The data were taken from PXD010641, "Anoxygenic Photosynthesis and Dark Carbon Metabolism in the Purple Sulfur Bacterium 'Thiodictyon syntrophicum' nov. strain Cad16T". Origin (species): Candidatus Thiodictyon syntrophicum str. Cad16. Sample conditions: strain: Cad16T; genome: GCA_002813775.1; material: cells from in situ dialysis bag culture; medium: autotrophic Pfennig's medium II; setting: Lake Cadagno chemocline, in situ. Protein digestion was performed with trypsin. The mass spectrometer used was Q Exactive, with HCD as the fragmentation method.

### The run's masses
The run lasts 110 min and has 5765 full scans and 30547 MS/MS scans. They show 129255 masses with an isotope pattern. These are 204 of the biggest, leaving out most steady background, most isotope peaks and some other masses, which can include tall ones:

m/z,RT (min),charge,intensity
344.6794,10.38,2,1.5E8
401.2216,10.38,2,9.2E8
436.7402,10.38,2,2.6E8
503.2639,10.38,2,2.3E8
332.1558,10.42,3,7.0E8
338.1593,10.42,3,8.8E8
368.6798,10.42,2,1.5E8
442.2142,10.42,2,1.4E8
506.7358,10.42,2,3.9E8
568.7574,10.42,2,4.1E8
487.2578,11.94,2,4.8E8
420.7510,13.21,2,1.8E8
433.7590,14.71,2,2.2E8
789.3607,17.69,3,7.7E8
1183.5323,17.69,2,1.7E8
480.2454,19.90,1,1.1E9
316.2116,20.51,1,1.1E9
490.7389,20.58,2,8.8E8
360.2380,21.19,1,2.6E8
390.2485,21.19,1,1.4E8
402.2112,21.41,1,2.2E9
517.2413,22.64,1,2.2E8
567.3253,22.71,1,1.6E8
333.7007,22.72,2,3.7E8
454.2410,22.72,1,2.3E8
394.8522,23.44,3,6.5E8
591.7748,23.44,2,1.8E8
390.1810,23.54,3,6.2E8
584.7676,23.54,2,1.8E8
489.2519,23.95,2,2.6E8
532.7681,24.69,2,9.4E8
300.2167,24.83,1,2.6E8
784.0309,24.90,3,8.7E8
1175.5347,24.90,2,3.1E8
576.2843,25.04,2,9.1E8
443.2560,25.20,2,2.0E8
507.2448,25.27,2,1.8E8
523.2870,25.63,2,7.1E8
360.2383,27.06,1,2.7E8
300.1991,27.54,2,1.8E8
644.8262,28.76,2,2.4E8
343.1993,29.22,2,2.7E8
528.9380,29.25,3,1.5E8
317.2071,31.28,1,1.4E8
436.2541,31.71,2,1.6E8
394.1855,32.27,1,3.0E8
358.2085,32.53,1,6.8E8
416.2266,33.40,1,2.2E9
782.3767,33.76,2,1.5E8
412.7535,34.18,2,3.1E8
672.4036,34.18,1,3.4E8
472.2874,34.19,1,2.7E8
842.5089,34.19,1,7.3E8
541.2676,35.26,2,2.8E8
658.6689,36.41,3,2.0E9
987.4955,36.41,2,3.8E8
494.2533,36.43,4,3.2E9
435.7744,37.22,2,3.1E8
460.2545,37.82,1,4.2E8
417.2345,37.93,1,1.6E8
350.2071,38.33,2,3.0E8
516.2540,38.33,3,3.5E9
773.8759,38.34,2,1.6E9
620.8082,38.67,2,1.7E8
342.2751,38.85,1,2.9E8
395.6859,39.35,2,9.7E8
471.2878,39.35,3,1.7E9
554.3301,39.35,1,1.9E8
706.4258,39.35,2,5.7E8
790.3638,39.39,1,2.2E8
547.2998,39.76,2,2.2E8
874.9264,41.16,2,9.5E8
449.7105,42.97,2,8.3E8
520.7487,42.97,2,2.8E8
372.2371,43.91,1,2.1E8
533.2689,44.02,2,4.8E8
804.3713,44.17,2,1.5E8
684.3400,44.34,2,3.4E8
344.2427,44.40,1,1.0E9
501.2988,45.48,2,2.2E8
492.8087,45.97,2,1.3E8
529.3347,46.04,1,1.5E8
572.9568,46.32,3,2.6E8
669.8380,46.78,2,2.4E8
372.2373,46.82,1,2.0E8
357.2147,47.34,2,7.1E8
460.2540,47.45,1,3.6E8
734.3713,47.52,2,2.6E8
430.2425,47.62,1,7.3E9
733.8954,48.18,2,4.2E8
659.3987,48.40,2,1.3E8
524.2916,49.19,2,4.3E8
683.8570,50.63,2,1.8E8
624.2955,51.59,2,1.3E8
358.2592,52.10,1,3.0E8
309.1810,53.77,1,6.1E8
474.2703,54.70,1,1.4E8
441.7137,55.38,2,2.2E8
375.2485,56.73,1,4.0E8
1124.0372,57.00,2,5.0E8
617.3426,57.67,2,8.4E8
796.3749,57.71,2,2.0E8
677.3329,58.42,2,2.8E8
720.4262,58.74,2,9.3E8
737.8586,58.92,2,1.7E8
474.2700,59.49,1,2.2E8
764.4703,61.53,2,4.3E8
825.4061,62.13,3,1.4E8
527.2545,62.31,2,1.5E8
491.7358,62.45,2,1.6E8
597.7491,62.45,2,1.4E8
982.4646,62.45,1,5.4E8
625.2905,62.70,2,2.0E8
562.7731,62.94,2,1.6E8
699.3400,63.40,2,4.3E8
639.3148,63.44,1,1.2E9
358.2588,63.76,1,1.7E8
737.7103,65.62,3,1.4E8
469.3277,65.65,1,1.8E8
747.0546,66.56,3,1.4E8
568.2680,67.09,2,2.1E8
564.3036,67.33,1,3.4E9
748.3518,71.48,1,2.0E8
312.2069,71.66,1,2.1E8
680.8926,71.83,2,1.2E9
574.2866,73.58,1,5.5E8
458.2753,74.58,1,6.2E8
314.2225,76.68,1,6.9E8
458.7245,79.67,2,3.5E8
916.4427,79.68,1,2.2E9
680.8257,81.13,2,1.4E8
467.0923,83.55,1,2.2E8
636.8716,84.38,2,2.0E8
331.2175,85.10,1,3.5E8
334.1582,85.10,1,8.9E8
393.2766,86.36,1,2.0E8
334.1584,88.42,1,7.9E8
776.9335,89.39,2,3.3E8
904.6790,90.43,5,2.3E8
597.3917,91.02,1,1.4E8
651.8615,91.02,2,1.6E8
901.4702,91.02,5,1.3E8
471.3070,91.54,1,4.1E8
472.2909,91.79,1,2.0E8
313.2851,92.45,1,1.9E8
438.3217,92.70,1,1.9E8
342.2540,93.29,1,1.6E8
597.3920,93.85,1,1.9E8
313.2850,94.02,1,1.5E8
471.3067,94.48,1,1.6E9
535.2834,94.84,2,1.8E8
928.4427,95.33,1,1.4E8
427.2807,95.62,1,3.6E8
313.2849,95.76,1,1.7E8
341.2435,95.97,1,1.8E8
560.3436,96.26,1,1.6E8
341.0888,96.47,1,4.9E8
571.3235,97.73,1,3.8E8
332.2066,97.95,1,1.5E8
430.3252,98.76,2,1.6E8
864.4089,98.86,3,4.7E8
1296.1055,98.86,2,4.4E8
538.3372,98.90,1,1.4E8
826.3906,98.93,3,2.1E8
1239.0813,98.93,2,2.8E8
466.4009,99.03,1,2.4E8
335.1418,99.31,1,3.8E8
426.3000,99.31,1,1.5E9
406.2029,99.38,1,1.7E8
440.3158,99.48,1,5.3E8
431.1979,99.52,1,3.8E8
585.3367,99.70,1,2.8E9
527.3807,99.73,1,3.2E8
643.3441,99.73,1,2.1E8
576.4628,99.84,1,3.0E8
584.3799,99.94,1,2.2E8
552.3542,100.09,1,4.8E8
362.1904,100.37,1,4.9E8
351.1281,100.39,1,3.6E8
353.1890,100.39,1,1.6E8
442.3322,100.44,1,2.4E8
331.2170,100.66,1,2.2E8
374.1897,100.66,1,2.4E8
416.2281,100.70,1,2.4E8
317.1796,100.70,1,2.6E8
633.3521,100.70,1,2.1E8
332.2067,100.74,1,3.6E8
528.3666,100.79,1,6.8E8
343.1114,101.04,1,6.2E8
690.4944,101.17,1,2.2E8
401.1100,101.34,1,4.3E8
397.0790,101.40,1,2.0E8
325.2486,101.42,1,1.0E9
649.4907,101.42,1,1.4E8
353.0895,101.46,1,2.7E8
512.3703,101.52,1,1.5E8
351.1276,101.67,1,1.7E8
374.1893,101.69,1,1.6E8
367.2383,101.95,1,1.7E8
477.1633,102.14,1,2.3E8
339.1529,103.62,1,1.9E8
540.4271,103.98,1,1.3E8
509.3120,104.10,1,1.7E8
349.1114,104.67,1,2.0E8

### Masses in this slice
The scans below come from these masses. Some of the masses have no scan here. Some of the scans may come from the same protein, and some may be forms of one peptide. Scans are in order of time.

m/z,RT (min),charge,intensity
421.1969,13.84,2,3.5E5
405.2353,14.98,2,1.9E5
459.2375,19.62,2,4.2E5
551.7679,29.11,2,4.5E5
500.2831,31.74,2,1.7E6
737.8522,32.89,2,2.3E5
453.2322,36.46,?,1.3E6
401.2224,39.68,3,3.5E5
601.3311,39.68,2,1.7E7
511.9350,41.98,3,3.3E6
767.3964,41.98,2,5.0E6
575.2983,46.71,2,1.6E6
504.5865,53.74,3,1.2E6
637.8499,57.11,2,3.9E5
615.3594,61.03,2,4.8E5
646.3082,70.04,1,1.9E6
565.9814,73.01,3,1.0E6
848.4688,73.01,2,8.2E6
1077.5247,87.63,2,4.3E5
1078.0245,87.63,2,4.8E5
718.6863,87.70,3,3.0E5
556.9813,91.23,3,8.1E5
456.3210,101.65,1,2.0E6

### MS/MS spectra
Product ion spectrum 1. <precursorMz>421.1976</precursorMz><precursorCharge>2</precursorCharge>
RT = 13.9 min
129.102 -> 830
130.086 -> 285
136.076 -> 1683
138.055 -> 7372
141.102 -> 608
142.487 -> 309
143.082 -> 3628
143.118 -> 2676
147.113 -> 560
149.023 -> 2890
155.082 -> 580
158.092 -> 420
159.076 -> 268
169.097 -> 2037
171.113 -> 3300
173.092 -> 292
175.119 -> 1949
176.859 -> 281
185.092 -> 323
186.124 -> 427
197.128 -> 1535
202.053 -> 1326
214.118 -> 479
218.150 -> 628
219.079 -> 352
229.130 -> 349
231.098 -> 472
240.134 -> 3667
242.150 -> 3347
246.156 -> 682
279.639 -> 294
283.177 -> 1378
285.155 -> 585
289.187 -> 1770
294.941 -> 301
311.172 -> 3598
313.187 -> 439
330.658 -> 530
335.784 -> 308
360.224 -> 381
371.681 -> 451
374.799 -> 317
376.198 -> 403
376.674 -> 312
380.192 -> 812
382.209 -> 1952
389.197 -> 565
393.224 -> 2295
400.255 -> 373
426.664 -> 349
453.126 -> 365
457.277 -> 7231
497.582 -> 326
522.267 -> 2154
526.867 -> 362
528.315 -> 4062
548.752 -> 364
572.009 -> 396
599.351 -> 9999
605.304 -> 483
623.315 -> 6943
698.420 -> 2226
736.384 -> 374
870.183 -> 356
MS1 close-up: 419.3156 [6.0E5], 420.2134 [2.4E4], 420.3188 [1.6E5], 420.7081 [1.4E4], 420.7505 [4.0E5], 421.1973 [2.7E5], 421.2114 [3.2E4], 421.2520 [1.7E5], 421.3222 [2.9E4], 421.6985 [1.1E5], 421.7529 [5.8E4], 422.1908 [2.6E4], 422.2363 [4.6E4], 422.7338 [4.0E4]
Peptide candidates: {"AM(+15.99)TEFAR": "99%"}
Source protein: Peptidase S13 (THSYN_25675, A0A2K8UEH5, Candidatus Thiodictyon)
Identified fragments: 623.315 -> y5+; 393.224 -> y3+; 522.267 -> y4+; 175.119 -> y1+; 246.156 -> y2+; 155.082 -> b2-CH4SO+; 389.197 -> prec-CH4SO++; 605.304 -> y5-H2O+; 158.092 -> y1-NH3+; 376.198 -> y3-NH3+; 219.079 -> b2+; 229.130 -> y2-NH3+; 376.674 -> y6-H2O++
Further peaks fit a co-eluting peptide: AAVAAPAAAK (2+, m/z 420.75): 143.082 -> b2+; 147.113 -> y1+; 218.150 -> y2+; 242.150 -> b3+; 289.187 -> y3+; 313.187 -> b4+; 360.224 -> y4+; 457.277 -> y5+; 528.315 -> y6+; 599.351 -> y7+; 698.420 -> y8+

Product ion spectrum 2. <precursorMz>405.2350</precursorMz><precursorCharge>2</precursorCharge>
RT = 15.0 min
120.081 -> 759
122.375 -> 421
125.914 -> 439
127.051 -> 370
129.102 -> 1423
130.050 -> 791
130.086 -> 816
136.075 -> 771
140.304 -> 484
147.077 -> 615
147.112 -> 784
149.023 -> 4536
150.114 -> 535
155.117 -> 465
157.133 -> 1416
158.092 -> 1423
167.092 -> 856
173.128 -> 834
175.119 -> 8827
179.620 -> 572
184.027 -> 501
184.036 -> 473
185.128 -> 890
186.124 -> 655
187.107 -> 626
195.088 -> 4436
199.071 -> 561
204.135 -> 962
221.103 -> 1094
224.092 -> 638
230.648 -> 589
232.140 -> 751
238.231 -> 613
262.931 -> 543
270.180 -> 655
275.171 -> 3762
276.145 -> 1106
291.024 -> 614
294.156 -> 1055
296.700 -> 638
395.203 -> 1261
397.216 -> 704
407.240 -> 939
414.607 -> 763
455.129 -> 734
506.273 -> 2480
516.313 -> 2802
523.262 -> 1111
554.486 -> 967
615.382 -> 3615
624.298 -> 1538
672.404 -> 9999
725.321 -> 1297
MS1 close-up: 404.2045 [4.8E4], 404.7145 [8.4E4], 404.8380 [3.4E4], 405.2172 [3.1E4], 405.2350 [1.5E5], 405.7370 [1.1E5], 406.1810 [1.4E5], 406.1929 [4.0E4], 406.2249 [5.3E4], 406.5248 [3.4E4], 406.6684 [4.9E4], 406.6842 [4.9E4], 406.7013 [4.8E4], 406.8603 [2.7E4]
Peptide candidates: {"HGVLIDR": "98%"}
Source protein: Ppx/GppA phosphatase N-terminal domain-containing protein (THSYN_15965, A0A2K8U9M7, Candidatus Thiodictyon)
Identified fragments: 672.404 -> y6+; 175.119 -> y1+; 195.088 -> b2+; 615.382 -> y5+; 516.313 -> y4+; 158.092 -> y1-NH3+; 276.145 -> b3-H2O+; 294.156 -> b3+; 407.240 -> b4+; 167.092 -> a2+; 270.180 -> int GVL

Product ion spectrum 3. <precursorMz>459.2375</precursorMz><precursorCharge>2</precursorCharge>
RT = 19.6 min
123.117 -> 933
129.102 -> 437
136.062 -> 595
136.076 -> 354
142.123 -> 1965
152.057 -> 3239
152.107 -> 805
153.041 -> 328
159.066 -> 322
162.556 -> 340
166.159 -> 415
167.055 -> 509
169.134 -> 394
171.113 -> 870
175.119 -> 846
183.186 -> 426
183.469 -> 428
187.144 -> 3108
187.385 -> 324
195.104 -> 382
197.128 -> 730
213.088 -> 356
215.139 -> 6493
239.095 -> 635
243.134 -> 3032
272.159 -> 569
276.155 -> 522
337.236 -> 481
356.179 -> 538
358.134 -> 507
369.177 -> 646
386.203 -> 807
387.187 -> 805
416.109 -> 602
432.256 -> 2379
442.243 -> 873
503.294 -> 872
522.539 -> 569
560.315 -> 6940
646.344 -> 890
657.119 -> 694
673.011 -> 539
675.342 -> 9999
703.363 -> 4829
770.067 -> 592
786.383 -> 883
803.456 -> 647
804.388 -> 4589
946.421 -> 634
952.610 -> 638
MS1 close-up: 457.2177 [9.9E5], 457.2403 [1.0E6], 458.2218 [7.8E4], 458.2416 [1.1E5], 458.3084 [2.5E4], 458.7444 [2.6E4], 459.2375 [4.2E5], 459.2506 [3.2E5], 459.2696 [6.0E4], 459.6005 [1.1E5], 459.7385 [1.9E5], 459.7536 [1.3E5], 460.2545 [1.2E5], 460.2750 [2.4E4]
Peptide candidates: {"IEDGAGLSR": "99%"}
Source protein: Peptidase S13 (THSYN_25675, A0A2K8UEH5, Candidatus Thiodictyon)
Identified fragments: 675.342 -> y7+; 560.315 -> y6+; 215.139 -> a2+; 804.388 -> y8+; 243.134 -> b2+; 432.256 -> y4+; 503.294 -> y5+; 171.113 -> int GL; 175.119 -> y1+

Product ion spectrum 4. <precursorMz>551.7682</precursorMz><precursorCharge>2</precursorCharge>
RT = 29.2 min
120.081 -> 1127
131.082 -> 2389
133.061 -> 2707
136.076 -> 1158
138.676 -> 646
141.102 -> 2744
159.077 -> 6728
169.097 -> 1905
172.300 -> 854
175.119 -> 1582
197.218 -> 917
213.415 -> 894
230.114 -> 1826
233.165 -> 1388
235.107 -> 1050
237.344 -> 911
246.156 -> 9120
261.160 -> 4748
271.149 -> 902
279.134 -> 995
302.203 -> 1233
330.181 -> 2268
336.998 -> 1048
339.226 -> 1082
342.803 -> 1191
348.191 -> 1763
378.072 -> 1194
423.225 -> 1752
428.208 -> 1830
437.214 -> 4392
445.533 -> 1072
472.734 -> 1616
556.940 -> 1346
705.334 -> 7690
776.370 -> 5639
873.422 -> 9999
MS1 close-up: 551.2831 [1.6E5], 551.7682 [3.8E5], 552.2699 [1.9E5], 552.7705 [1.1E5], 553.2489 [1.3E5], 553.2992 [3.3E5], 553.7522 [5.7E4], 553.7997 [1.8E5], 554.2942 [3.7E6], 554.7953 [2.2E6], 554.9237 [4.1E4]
Peptide candidates: {"SAAPATGWDAR": "99%"}
Source protein: UDP-N-acetylmuramate--L-alanyl-gamma-D-glutamyl-meso-2,6-diaminoheptandioate ligase (mpl, A0A2K8UDW5, Candidatus Thiodictyon)
Identified fragments: 873.422 -> y8+; 246.156 -> y2+; 705.334 -> y6+; 159.077 -> b2+; 776.370 -> y7+; 437.214 -> y8++; 141.102 -> int AP-CO; 131.082 -> a2+; 169.097 -> int AP; 428.208 -> y8-H2O++; 230.114 -> b3+; 472.734 -> y9++; 175.119 -> y1+

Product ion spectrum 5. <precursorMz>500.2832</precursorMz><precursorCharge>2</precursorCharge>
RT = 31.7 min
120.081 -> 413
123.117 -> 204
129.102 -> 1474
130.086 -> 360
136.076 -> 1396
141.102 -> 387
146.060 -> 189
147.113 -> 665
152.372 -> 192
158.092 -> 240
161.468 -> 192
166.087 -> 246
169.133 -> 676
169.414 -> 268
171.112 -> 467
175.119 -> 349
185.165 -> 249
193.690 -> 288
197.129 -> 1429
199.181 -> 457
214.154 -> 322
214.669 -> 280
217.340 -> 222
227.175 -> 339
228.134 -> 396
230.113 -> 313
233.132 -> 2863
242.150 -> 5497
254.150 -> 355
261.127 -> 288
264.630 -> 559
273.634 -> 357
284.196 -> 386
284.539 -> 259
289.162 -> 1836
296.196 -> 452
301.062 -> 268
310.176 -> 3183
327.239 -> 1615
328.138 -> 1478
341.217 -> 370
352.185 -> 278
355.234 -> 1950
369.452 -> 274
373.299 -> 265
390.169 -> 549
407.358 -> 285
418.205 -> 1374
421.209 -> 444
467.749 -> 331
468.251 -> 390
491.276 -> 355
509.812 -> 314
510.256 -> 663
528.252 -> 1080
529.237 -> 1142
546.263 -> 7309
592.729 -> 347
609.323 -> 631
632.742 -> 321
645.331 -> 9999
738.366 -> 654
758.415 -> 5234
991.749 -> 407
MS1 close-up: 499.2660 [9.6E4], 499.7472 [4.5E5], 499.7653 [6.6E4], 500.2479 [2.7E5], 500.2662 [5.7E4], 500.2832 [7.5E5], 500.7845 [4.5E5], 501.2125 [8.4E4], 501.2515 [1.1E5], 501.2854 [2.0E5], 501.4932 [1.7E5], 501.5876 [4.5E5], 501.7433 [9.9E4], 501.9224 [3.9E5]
Peptide candidates: {"AGLLVQEGGR": "99%"}
Source protein: Peptidase S13 (THSYN_25675, A0A2K8UEH5, Candidatus Thiodictyon)
Identified fragments: 645.331 -> y6+; 546.263 -> y5+; 242.150 -> b3+; 758.415 -> y7+; 355.234 -> b4+; 289.162 -> y3+; 327.239 -> a4+; 418.205 -> y4+; 529.237 -> y5-NH3+; 528.252 -> y5-H2O+; 264.630 -> y5-H2O++; 171.112 -> int GL; 199.181 -> int LL-CO; 228.134 -> int VQ; 284.196 -> int GLL; 341.217 -> int LVQ; 273.634 -> y5++; 491.276 -> prec-H2O++; 175.119 -> y1+; 227.175 -> int LL; 214.154 -> a3+; 158.092 -> y1-NH3+
Further peaks fit a co-eluting peptide: M(+15.99)LEVAEYK (2+, m/z 499.75): 147.113 -> y1+; 261.127 -> b2+; 310.176 -> y2+; 390.169 -> b3+; 510.256 -> y4+; 609.323 -> y5+; 738.366 -> y6+

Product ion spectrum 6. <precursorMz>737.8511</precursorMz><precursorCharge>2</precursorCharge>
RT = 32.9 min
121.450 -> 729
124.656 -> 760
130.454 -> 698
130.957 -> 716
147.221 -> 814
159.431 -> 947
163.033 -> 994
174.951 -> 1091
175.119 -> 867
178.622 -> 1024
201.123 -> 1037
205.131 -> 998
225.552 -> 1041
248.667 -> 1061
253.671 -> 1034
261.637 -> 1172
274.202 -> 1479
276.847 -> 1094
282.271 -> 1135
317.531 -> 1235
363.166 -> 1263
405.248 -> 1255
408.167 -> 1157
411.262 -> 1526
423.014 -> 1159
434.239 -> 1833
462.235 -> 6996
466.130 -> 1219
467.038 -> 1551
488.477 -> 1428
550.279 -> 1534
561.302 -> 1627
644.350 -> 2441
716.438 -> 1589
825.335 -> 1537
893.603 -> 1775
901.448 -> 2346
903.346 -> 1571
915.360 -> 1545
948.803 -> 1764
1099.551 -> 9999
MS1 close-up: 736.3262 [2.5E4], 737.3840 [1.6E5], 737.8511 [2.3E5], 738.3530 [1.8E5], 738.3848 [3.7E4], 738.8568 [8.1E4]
Peptide candidates: {"DLM(+15.99)PTQEGNANIR": "65%", "none of these": "35%"}
Source protein: Peptidase S13 (THSYN_25675, A0A2K8UEH5, Candidatus Thiodictyon), if the peptide is right
Identified fragments: 1099.551 -> y10+; 644.350 -> y6+; 901.448 -> y8+; 550.279 -> y10++; 201.123 -> a2+; 175.119 -> y1+

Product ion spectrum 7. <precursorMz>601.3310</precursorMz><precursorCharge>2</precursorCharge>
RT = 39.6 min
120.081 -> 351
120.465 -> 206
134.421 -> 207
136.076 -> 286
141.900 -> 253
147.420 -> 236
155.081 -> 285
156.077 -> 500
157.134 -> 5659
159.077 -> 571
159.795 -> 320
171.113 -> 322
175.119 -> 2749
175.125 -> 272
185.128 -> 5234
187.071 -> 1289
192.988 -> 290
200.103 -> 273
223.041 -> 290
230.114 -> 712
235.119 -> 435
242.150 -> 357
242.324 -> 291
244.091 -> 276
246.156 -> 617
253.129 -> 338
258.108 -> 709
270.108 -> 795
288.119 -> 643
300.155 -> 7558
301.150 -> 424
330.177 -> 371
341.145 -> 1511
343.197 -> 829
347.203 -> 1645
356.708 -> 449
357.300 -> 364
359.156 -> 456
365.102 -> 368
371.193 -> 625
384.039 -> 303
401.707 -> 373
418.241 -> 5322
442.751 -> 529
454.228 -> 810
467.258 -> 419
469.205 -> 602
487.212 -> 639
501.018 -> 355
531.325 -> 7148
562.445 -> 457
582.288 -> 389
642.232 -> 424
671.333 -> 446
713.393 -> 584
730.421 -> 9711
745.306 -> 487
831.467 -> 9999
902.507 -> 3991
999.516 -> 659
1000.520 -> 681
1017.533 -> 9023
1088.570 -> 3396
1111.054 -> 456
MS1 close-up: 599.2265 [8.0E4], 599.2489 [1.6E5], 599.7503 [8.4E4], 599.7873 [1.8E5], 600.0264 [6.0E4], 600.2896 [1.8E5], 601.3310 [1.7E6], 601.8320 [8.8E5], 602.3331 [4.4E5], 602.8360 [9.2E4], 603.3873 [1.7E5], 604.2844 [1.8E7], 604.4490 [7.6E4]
Peptide candidates: {"LADATQALATAR": "99%"}
Source protein: Uncharacterized protein (THSYN_15395, A0A2K8U9C6, Candidatus Thiodictyon)
Identified fragments: 831.467 -> y8+; 730.421 -> y7+; 1017.533 -> y10+; 300.155 -> b3+; 531.325 -> y5+; 157.134 -> a2+; 418.241 -> y4+; 185.128 -> b2+; 902.507 -> y9+; 1088.570 -> y11+; 175.119 -> y1+; 347.203 -> y3+; 187.071 -> int AD; 343.197 -> a4+; 454.228 -> b5-H2O+; 270.108 -> int DAT-H2O; 230.114 -> int TQ; 258.108 -> int ADA; 1000.520 -> y10-H2O+ iso1; 999.516 -> y10-H2O+; 288.119 -> int DAT; 371.193 -> b4+; 246.156 -> y2+; 713.393 -> y7-NH3+; 159.077 -> int AD-CO; 442.751 -> y9-H2O++; 359.156 -> int ADAT; 356.708 -> y7-H2O++; 671.333 -> b7+; 301.150 -> int ATQ; 582.288 -> b6-H2O+; 330.177 -> y3-NH3+; 200.103 -> int QA

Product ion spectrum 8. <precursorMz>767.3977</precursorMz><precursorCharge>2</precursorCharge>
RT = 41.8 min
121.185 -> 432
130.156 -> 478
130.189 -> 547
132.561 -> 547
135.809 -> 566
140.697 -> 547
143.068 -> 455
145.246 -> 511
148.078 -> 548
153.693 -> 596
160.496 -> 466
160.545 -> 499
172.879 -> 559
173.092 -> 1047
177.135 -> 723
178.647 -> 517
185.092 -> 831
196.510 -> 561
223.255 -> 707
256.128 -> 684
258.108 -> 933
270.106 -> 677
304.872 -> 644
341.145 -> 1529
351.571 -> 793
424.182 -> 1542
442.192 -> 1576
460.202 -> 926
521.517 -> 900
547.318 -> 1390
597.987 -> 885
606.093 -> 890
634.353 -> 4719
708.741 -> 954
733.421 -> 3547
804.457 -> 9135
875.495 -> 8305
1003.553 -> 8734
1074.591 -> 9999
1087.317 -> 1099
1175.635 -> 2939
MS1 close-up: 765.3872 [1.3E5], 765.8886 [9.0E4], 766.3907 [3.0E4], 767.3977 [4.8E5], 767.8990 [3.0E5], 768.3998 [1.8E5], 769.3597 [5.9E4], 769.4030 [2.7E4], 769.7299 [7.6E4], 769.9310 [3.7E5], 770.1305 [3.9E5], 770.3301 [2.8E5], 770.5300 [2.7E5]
Peptide candidates: {"ADATTAQAAVSTAVTR": "99%"}
Source protein: Uncharacterized protein (THSYN_15395, A0A2K8U9C6, Candidatus Thiodictyon)
Identified fragments: 1074.591 -> y11+; 804.457 -> y8+; 1003.553 -> y10+; 875.495 -> y9+; 634.353 -> y6+; 733.421 -> y7+; 1175.635 -> y12+; 442.192 -> b5-H2O+; 341.145 -> b4-H2O+; 547.318 -> y5+; 173.092 -> int AT; 258.108 -> b3+; 460.202 -> b5+

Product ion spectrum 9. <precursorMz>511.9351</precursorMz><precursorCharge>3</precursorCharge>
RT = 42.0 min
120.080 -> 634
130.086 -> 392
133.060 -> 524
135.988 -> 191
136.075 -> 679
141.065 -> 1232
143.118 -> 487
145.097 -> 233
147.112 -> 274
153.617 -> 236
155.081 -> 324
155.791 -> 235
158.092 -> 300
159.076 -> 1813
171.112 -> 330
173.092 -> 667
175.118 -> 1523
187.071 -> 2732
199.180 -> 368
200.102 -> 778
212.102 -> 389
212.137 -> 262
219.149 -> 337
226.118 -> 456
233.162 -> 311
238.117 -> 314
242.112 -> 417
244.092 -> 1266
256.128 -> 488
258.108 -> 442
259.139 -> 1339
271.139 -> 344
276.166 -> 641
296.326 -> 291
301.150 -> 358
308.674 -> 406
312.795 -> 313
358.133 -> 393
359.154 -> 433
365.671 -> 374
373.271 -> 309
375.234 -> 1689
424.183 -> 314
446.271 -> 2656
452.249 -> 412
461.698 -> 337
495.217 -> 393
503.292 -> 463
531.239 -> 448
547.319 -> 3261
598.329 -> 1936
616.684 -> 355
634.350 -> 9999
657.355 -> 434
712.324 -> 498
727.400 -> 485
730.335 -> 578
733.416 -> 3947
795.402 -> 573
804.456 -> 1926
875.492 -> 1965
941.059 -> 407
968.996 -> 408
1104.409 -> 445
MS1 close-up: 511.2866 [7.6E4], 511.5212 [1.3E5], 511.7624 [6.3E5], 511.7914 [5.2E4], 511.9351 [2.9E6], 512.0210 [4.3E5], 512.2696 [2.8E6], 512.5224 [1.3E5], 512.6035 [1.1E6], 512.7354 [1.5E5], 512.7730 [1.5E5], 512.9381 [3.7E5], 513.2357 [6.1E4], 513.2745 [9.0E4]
The same neutral mass as scan 8, at another charge and at about the same time. The peaks in common include scan 8's b3+, y5+, y6+, y7+, y8+ and y9+.
Peptide candidates: {"ADATTAQAAVSTAVTR": "99%"}
Source protein: Uncharacterized protein (THSYN_15395, A0A2K8U9C6, Candidatus Thiodictyon)
Identified fragments: 634.350 -> y6+; 733.416 -> y7+; 547.319 -> y5+; 187.071 -> b2+; 446.271 -> y4+; 875.492 -> y9+; 804.456 -> y8+; 159.076 -> a2+; 375.234 -> y3+; 175.118 -> y1+; 259.139 -> y2-NH3+; 200.102 -> int AQ; 173.092 -> int AT; 276.166 -> y2+; 730.335 -> b8+; 712.324 -> b8-H2O+; 143.118 -> int AV-CO; 531.239 -> b6+; 258.108 -> b3+; 359.154 -> b4+; 308.674 -> y6-H2O++; 301.150 -> int TAQ; 271.139 -> int AQA; 171.112 -> int AV; 155.081 -> int AT-H2O; 158.092 -> y1-NH3+; 145.097 -> int AT-CO

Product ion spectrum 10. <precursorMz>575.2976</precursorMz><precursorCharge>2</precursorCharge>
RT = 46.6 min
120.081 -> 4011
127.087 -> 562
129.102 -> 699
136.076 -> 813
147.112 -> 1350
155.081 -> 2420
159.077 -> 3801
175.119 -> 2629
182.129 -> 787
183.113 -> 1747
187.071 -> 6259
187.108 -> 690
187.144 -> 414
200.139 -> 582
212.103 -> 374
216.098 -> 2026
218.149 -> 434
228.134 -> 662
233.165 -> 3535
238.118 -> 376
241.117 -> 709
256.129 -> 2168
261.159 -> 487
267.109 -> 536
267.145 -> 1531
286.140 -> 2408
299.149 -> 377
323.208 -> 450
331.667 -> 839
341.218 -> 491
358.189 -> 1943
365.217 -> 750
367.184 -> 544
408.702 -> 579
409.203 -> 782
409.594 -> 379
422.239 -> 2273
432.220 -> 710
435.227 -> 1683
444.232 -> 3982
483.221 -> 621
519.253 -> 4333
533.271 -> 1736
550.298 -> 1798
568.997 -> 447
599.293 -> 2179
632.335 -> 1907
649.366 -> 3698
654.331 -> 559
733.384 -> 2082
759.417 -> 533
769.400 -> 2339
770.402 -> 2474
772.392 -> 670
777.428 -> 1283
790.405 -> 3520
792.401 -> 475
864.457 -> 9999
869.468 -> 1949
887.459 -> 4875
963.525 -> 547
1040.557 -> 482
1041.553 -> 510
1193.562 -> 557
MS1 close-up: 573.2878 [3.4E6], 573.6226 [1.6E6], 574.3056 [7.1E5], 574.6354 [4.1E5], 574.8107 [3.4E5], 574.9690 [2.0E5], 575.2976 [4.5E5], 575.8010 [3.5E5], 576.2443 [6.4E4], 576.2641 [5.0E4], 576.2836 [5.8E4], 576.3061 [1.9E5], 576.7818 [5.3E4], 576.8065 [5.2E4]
Peptide candidates: {"DAVSQVQGFAK": "99%"}
Source protein: Peptidase S13 (THSYN_25675, A0A2K8UEH5, Candidatus Thiodictyon)
Identified fragments: 864.457 -> y8+; 187.071 -> b2+; 120.081 -> imm. F; 159.077 -> a2+; 649.366 -> y6+; 286.140 -> b3+; 422.239 -> y4+; 632.335 -> y6-NH3+; 550.298 -> y5+; 533.271 -> y5-NH3+; 147.112 -> y1+; 777.428 -> y7+; 365.217 -> y3+; 129.102 -> y1-H2O+; 483.221 -> b5-H2O+; 200.139 -> y2-H2O+; 963.525 -> y9+; 218.149 -> y2+

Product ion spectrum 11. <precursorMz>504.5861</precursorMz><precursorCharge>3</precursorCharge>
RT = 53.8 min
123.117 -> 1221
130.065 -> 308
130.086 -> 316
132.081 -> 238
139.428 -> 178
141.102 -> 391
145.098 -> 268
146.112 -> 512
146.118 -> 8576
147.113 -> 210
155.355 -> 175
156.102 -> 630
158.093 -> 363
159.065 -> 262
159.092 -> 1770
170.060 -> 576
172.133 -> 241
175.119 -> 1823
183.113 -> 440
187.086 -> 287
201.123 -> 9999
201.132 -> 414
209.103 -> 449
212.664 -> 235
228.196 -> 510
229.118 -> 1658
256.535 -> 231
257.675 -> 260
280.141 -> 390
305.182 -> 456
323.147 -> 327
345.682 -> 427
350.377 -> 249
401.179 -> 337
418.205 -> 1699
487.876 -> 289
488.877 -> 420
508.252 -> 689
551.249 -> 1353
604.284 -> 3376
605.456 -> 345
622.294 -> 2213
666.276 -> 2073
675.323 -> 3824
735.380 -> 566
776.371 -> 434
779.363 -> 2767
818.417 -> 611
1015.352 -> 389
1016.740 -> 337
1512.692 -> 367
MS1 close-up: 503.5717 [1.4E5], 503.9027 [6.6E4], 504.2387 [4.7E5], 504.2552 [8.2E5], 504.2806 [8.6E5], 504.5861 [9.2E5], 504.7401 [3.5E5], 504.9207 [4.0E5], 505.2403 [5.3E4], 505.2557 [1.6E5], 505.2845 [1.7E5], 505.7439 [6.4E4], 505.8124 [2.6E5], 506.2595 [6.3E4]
Peptide candidates: {"DLAHANLTAWQDR picked at isotope +1": "99%"}
Source protein: Uncharacterized protein (THSYN_15395, A0A2K8U9C6, Candidatus Thiodictyon)
Identified fragments: 201.123 -> a2+; 675.323 -> y5+; 604.284 -> y4+; 622.294 -> b6+; 175.119 -> y1+; 159.092 -> imm. W; 418.205 -> y3+; 229.118 -> b2+; 508.252 -> b5+; 818.417 -> b8-H2O+; 735.380 -> b7+; 209.103 -> int AH; 776.371 -> y6+; 280.141 -> int AHA; 158.093 -> y1-NH3+; 401.179 -> y3-NH3+; 323.147 -> int HAN

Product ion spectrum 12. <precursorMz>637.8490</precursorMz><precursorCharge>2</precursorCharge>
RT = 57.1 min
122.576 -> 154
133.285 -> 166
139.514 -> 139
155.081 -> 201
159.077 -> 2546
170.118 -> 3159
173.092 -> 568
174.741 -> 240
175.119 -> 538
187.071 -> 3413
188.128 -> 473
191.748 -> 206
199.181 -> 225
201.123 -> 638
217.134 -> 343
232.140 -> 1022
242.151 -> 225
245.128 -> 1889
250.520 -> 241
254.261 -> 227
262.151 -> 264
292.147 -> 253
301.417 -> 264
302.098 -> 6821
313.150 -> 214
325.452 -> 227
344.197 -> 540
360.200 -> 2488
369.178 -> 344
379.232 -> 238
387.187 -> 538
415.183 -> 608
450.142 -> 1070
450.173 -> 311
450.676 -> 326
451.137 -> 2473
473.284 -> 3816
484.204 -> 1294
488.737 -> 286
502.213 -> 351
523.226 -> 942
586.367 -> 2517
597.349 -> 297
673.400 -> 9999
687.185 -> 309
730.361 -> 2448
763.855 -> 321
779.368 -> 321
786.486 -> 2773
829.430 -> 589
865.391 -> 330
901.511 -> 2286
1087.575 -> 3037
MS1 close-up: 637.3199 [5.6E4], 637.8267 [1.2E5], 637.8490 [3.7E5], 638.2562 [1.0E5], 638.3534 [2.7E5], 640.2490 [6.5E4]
Peptide candidates: unassigned

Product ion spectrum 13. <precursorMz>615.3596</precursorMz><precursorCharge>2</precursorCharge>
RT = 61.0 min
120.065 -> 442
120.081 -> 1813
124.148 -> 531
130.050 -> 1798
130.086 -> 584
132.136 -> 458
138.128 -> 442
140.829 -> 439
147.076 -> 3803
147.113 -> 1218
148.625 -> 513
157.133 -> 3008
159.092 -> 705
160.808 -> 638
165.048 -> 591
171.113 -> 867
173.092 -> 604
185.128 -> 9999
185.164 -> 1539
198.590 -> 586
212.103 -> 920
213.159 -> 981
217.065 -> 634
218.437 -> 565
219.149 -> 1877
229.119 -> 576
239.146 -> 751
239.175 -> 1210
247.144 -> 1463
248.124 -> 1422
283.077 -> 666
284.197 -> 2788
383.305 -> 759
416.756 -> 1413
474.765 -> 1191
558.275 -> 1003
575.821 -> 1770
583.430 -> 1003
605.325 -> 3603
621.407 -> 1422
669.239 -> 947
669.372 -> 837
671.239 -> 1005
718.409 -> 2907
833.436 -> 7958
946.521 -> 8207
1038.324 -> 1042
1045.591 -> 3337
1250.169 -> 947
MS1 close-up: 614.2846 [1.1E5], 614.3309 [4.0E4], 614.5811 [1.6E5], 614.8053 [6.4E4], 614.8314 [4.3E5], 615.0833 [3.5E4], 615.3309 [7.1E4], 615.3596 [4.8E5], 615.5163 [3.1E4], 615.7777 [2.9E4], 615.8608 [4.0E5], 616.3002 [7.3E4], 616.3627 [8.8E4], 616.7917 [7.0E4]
Peptide candidates: {"IAVLDLGTNSVK": "99%"}
Source protein: Ppx/GppA phosphatase N-terminal domain-containing protein (THSYN_15965, A0A2K8U9M7, Candidatus Thiodictyon)
Identified fragments: 185.128 -> b2+; 946.521 -> y9+; 833.436 -> y8+; 605.325 -> y6+; 1045.591 -> y10+; 157.133 -> a2+; 718.409 -> y7+; 284.197 -> b3+; 185.164 -> int VL-CO; 147.113 -> y1+; 213.159 -> int VL; 171.113 -> int AV; 130.086 -> y1-NH3+; 229.119 -> int LD

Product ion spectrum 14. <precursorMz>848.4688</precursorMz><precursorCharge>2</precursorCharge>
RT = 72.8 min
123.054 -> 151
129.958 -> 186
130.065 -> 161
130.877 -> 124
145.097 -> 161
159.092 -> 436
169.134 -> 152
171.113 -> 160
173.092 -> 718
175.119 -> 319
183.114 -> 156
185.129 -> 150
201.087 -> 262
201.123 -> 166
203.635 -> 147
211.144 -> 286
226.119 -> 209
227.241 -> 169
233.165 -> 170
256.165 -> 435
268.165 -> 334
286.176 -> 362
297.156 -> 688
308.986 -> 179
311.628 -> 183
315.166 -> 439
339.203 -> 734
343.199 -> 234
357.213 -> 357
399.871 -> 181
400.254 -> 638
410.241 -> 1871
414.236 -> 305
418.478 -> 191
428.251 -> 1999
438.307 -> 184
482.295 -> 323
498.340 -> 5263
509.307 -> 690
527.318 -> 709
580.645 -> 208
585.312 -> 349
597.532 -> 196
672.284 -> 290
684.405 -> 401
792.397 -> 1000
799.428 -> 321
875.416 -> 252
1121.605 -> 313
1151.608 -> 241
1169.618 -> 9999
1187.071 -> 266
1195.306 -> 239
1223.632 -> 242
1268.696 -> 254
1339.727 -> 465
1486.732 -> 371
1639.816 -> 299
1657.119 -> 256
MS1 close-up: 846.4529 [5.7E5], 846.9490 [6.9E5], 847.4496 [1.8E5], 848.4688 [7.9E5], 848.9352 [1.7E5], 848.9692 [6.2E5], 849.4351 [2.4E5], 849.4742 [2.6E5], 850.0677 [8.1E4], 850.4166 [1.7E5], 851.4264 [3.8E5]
Peptide candidates: {"TALAAVPTTADADPLLR": "99%"}
Source protein: Uncharacterized protein (THSYN_15395, A0A2K8U9C6, Candidatus Thiodictyon)
Identified fragments: 1169.618 -> y11+; 498.340 -> y4+; 428.251 -> b5+; 410.241 -> b5-H2O+; 339.203 -> b4-H2O+; 173.092 -> b2+; 527.318 -> b6+; 509.307 -> b6-H2O+; 400.254 -> a5+; 1339.727 -> y13+; 256.165 -> int ALA; 684.405 -> y6+; 286.176 -> b3+; 357.213 -> b4+; 585.312 -> y11++; 268.165 -> b3-H2O+; 799.428 -> y7+; 175.119 -> y1+; 211.144 -> int PL; 1268.696 -> y12+; 1151.608 -> y11-H2O+; 145.097 -> a2+; 171.113 -> int AV; 185.129 -> int AL

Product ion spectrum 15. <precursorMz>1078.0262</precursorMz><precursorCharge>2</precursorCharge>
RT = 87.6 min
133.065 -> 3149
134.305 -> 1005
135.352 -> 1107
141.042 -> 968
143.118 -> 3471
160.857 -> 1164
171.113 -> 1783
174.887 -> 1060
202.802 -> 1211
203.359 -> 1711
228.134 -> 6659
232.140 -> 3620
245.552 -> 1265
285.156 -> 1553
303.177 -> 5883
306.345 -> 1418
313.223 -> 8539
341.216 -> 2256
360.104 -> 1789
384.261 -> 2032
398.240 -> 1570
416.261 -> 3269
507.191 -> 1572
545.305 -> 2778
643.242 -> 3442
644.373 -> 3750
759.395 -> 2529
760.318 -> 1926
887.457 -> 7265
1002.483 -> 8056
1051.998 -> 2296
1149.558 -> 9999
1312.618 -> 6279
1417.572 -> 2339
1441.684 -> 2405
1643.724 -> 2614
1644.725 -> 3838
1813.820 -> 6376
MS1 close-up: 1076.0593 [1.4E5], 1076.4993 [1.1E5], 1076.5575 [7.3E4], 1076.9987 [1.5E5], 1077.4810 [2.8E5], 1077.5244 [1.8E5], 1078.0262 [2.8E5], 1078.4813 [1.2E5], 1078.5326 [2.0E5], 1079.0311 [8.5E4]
Peptide candidates: {"VAGIGLDDTYFDQDVEIAGR picked at isotope +1": "99%"}
Source protein: Peptidase S13 (THSYN_25675, A0A2K8UEH5, Candidatus Thiodictyon)
Identified fragments: 1149.558 -> y10+; 313.223 -> a4+; 1002.483 -> y9+; 887.457 -> y8+; 228.134 -> b3+; 1813.820 -> y16+; 1312.618 -> y11+; 303.177 -> y3+; 1644.725 -> y14+ iso1; 644.373 -> y6+; 232.140 -> y2+; 143.118 -> a2+; 416.261 -> y4+; 545.305 -> y5+; 1643.724 -> y14+; 759.395 -> y7+; 341.216 -> b4+; 171.113 -> b2+; 398.240 -> b5+

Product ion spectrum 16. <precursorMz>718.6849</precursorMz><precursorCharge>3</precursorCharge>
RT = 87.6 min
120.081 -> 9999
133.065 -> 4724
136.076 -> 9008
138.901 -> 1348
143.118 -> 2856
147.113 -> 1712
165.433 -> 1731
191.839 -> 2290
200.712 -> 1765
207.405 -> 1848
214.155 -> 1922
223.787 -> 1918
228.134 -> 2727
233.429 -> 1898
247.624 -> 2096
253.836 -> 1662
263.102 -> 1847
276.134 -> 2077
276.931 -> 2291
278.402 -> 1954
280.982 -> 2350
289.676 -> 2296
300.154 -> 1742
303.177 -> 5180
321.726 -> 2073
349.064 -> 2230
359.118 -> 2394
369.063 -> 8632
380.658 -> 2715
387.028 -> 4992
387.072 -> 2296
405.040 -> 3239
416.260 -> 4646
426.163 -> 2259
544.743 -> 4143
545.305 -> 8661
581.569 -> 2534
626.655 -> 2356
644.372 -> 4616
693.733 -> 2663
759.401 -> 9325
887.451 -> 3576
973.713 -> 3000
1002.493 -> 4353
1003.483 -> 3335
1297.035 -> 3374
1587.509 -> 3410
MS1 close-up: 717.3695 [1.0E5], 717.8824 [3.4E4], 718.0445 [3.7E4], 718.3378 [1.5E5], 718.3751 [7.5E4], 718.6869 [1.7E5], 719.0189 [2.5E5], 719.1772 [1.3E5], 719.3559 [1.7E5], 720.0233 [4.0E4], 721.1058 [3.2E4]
Peptide candidates: {"VAGIGLDDTYFDQDVEIAGR": "90%"}
Source protein: Peptidase S13 (THSYN_25675, A0A2K8UEH5, Candidatus Thiodictyon)
Identified fragments: 120.081 -> imm. F; 759.401 -> y7+; 136.076 -> imm. Y; 545.305 -> y5+; 303.177 -> y3+; 416.260 -> y4+; 644.372 -> y6+; 1002.493 -> y9+; 887.451 -> y8+; 143.118 -> a2+; 228.134 -> b3+; 359.118 -> int DQD; 426.163 -> int YFD; 263.102 -> int FD

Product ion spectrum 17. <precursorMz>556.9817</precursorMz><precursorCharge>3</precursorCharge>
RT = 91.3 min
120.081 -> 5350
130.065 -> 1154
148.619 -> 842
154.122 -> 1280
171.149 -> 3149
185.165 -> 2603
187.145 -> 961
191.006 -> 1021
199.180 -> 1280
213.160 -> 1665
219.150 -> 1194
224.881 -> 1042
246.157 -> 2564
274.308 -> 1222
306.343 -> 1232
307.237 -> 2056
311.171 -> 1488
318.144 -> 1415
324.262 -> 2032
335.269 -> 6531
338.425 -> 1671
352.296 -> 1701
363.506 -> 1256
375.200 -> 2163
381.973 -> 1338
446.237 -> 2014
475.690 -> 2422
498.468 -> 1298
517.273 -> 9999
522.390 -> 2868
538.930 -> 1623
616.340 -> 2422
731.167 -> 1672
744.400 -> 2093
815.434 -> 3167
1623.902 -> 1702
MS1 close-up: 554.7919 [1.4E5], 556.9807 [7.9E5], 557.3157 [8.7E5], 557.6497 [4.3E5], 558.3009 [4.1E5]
Peptide candidates: {"VLGSVDAIVAQVAAEAR": "99%"}
Source protein: UDP-N-acetylmuramate--L-alanyl-gamma-D-glutamyl-meso-2,6-diaminoheptandioate ligase (mpl, A0A2K8UDW5, Candidatus Thiodictyon)
Identified fragments: 517.273 -> y5+; 815.434 -> y8+; 185.165 -> a2+; 246.157 -> y2+; 616.340 -> y6+; 375.200 -> y3+; 744.400 -> y7+; 446.237 -> y4+; 213.160 -> b2+

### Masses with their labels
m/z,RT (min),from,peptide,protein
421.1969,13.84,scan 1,AM(+15.99)TEFAR,Peptidase S13 (A0A2K8UEH5)
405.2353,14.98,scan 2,HGVLIDR,Ppx/GppA phosphatase N-terminal domain-containing protein (A0A2K8U9M7)
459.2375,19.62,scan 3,IEDGAGLSR,Peptidase S13 (A0A2K8UEH5)
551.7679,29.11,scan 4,SAAPATGWDAR,mpl
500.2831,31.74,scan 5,AGLLVQEGGR,Peptidase S13 (A0A2K8UEH5)
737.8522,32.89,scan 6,DLM(+15.99)PTQEGNANIR (uncertain),"Peptidase S13 (A0A2K8UEH5), if the peptide is right"
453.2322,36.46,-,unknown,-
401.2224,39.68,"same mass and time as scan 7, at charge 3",LADATQALATAR,Uncharacterized protein (A0A2K8U9C6)
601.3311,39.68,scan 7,LADATQALATAR,Uncharacterized protein (A0A2K8U9C6)
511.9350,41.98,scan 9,ADATTAQAAVSTAVTR,Uncharacterized protein (A0A2K8U9C6)
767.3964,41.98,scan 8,ADATTAQAAVSTAVTR,Uncharacterized protein (A0A2K8U9C6)
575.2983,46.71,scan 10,DAVSQVQGFAK,Peptidase S13 (A0A2K8UEH5)
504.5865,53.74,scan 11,DLAHANLTAWQDR picked at isotope +1,Uncharacterized protein (A0A2K8U9C6)
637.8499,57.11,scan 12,unknown,-
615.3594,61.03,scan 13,IAVLDLGTNSVK,Ppx/GppA phosphatase N-terminal domain-containing protein (A0A2K8U9M7)
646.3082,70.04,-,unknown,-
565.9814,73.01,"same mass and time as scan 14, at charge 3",TALAAVPTTADADPLLR,Uncharacterized protein (A0A2K8U9C6)
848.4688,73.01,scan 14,TALAAVPTTADADPLLR,Uncharacterized protein (A0A2K8U9C6)
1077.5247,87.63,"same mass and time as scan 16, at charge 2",VAGIGLDDTYFDQDVEIAGR,Peptidase S13 (A0A2K8UEH5)
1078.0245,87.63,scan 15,VAGIGLDDTYFDQDVEIAGR picked at isotope +1,Peptidase S13 (A0A2K8UEH5)
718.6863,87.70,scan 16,VAGIGLDDTYFDQDVEIAGR,Peptidase S13 (A0A2K8UEH5)
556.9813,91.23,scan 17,VLGSVDAIVAQVAAEAR,mpl
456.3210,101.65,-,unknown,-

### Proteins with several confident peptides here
- Scans 1, 3, 5, 10, 15 and 16: 5 peptides of Peptidase S13 (THSYN_25675, A0A2K8UEH5, Candidatus Thiodictyon). These scans cover residues 38-58, 135-154, 303-309 and 319-327 of its 407 residues. Scan 6 may belong here too.
- Scans 2 and 13: 2 peptides of Ppx/GppA phosphatase N-terminal domain-containing protein (THSYN_15965, A0A2K8U9M7, Candidatus Thiodictyon). These scans cover residues 209-220 and 500-506 of its 509 residues.
- Scans 4 and 17: 2 peptides of UDP-N-acetylmuramate--L-alanyl-gamma-D-glutamyl-meso-2,6-diaminoheptandioate ligase (mpl, A0A2K8UDW5, Candidatus Thiodictyon). These scans cover residues 244-254 and 412-428 of its 456 residues.
- Scans 7, 8, 9, 11 and 14: 4 peptides of Uncharacterized protein (THSYN_15395, A0A2K8U9C6, Candidatus Thiodictyon). These scans cover residues 9-21, 27-54 and 62-78 of its 453 residues.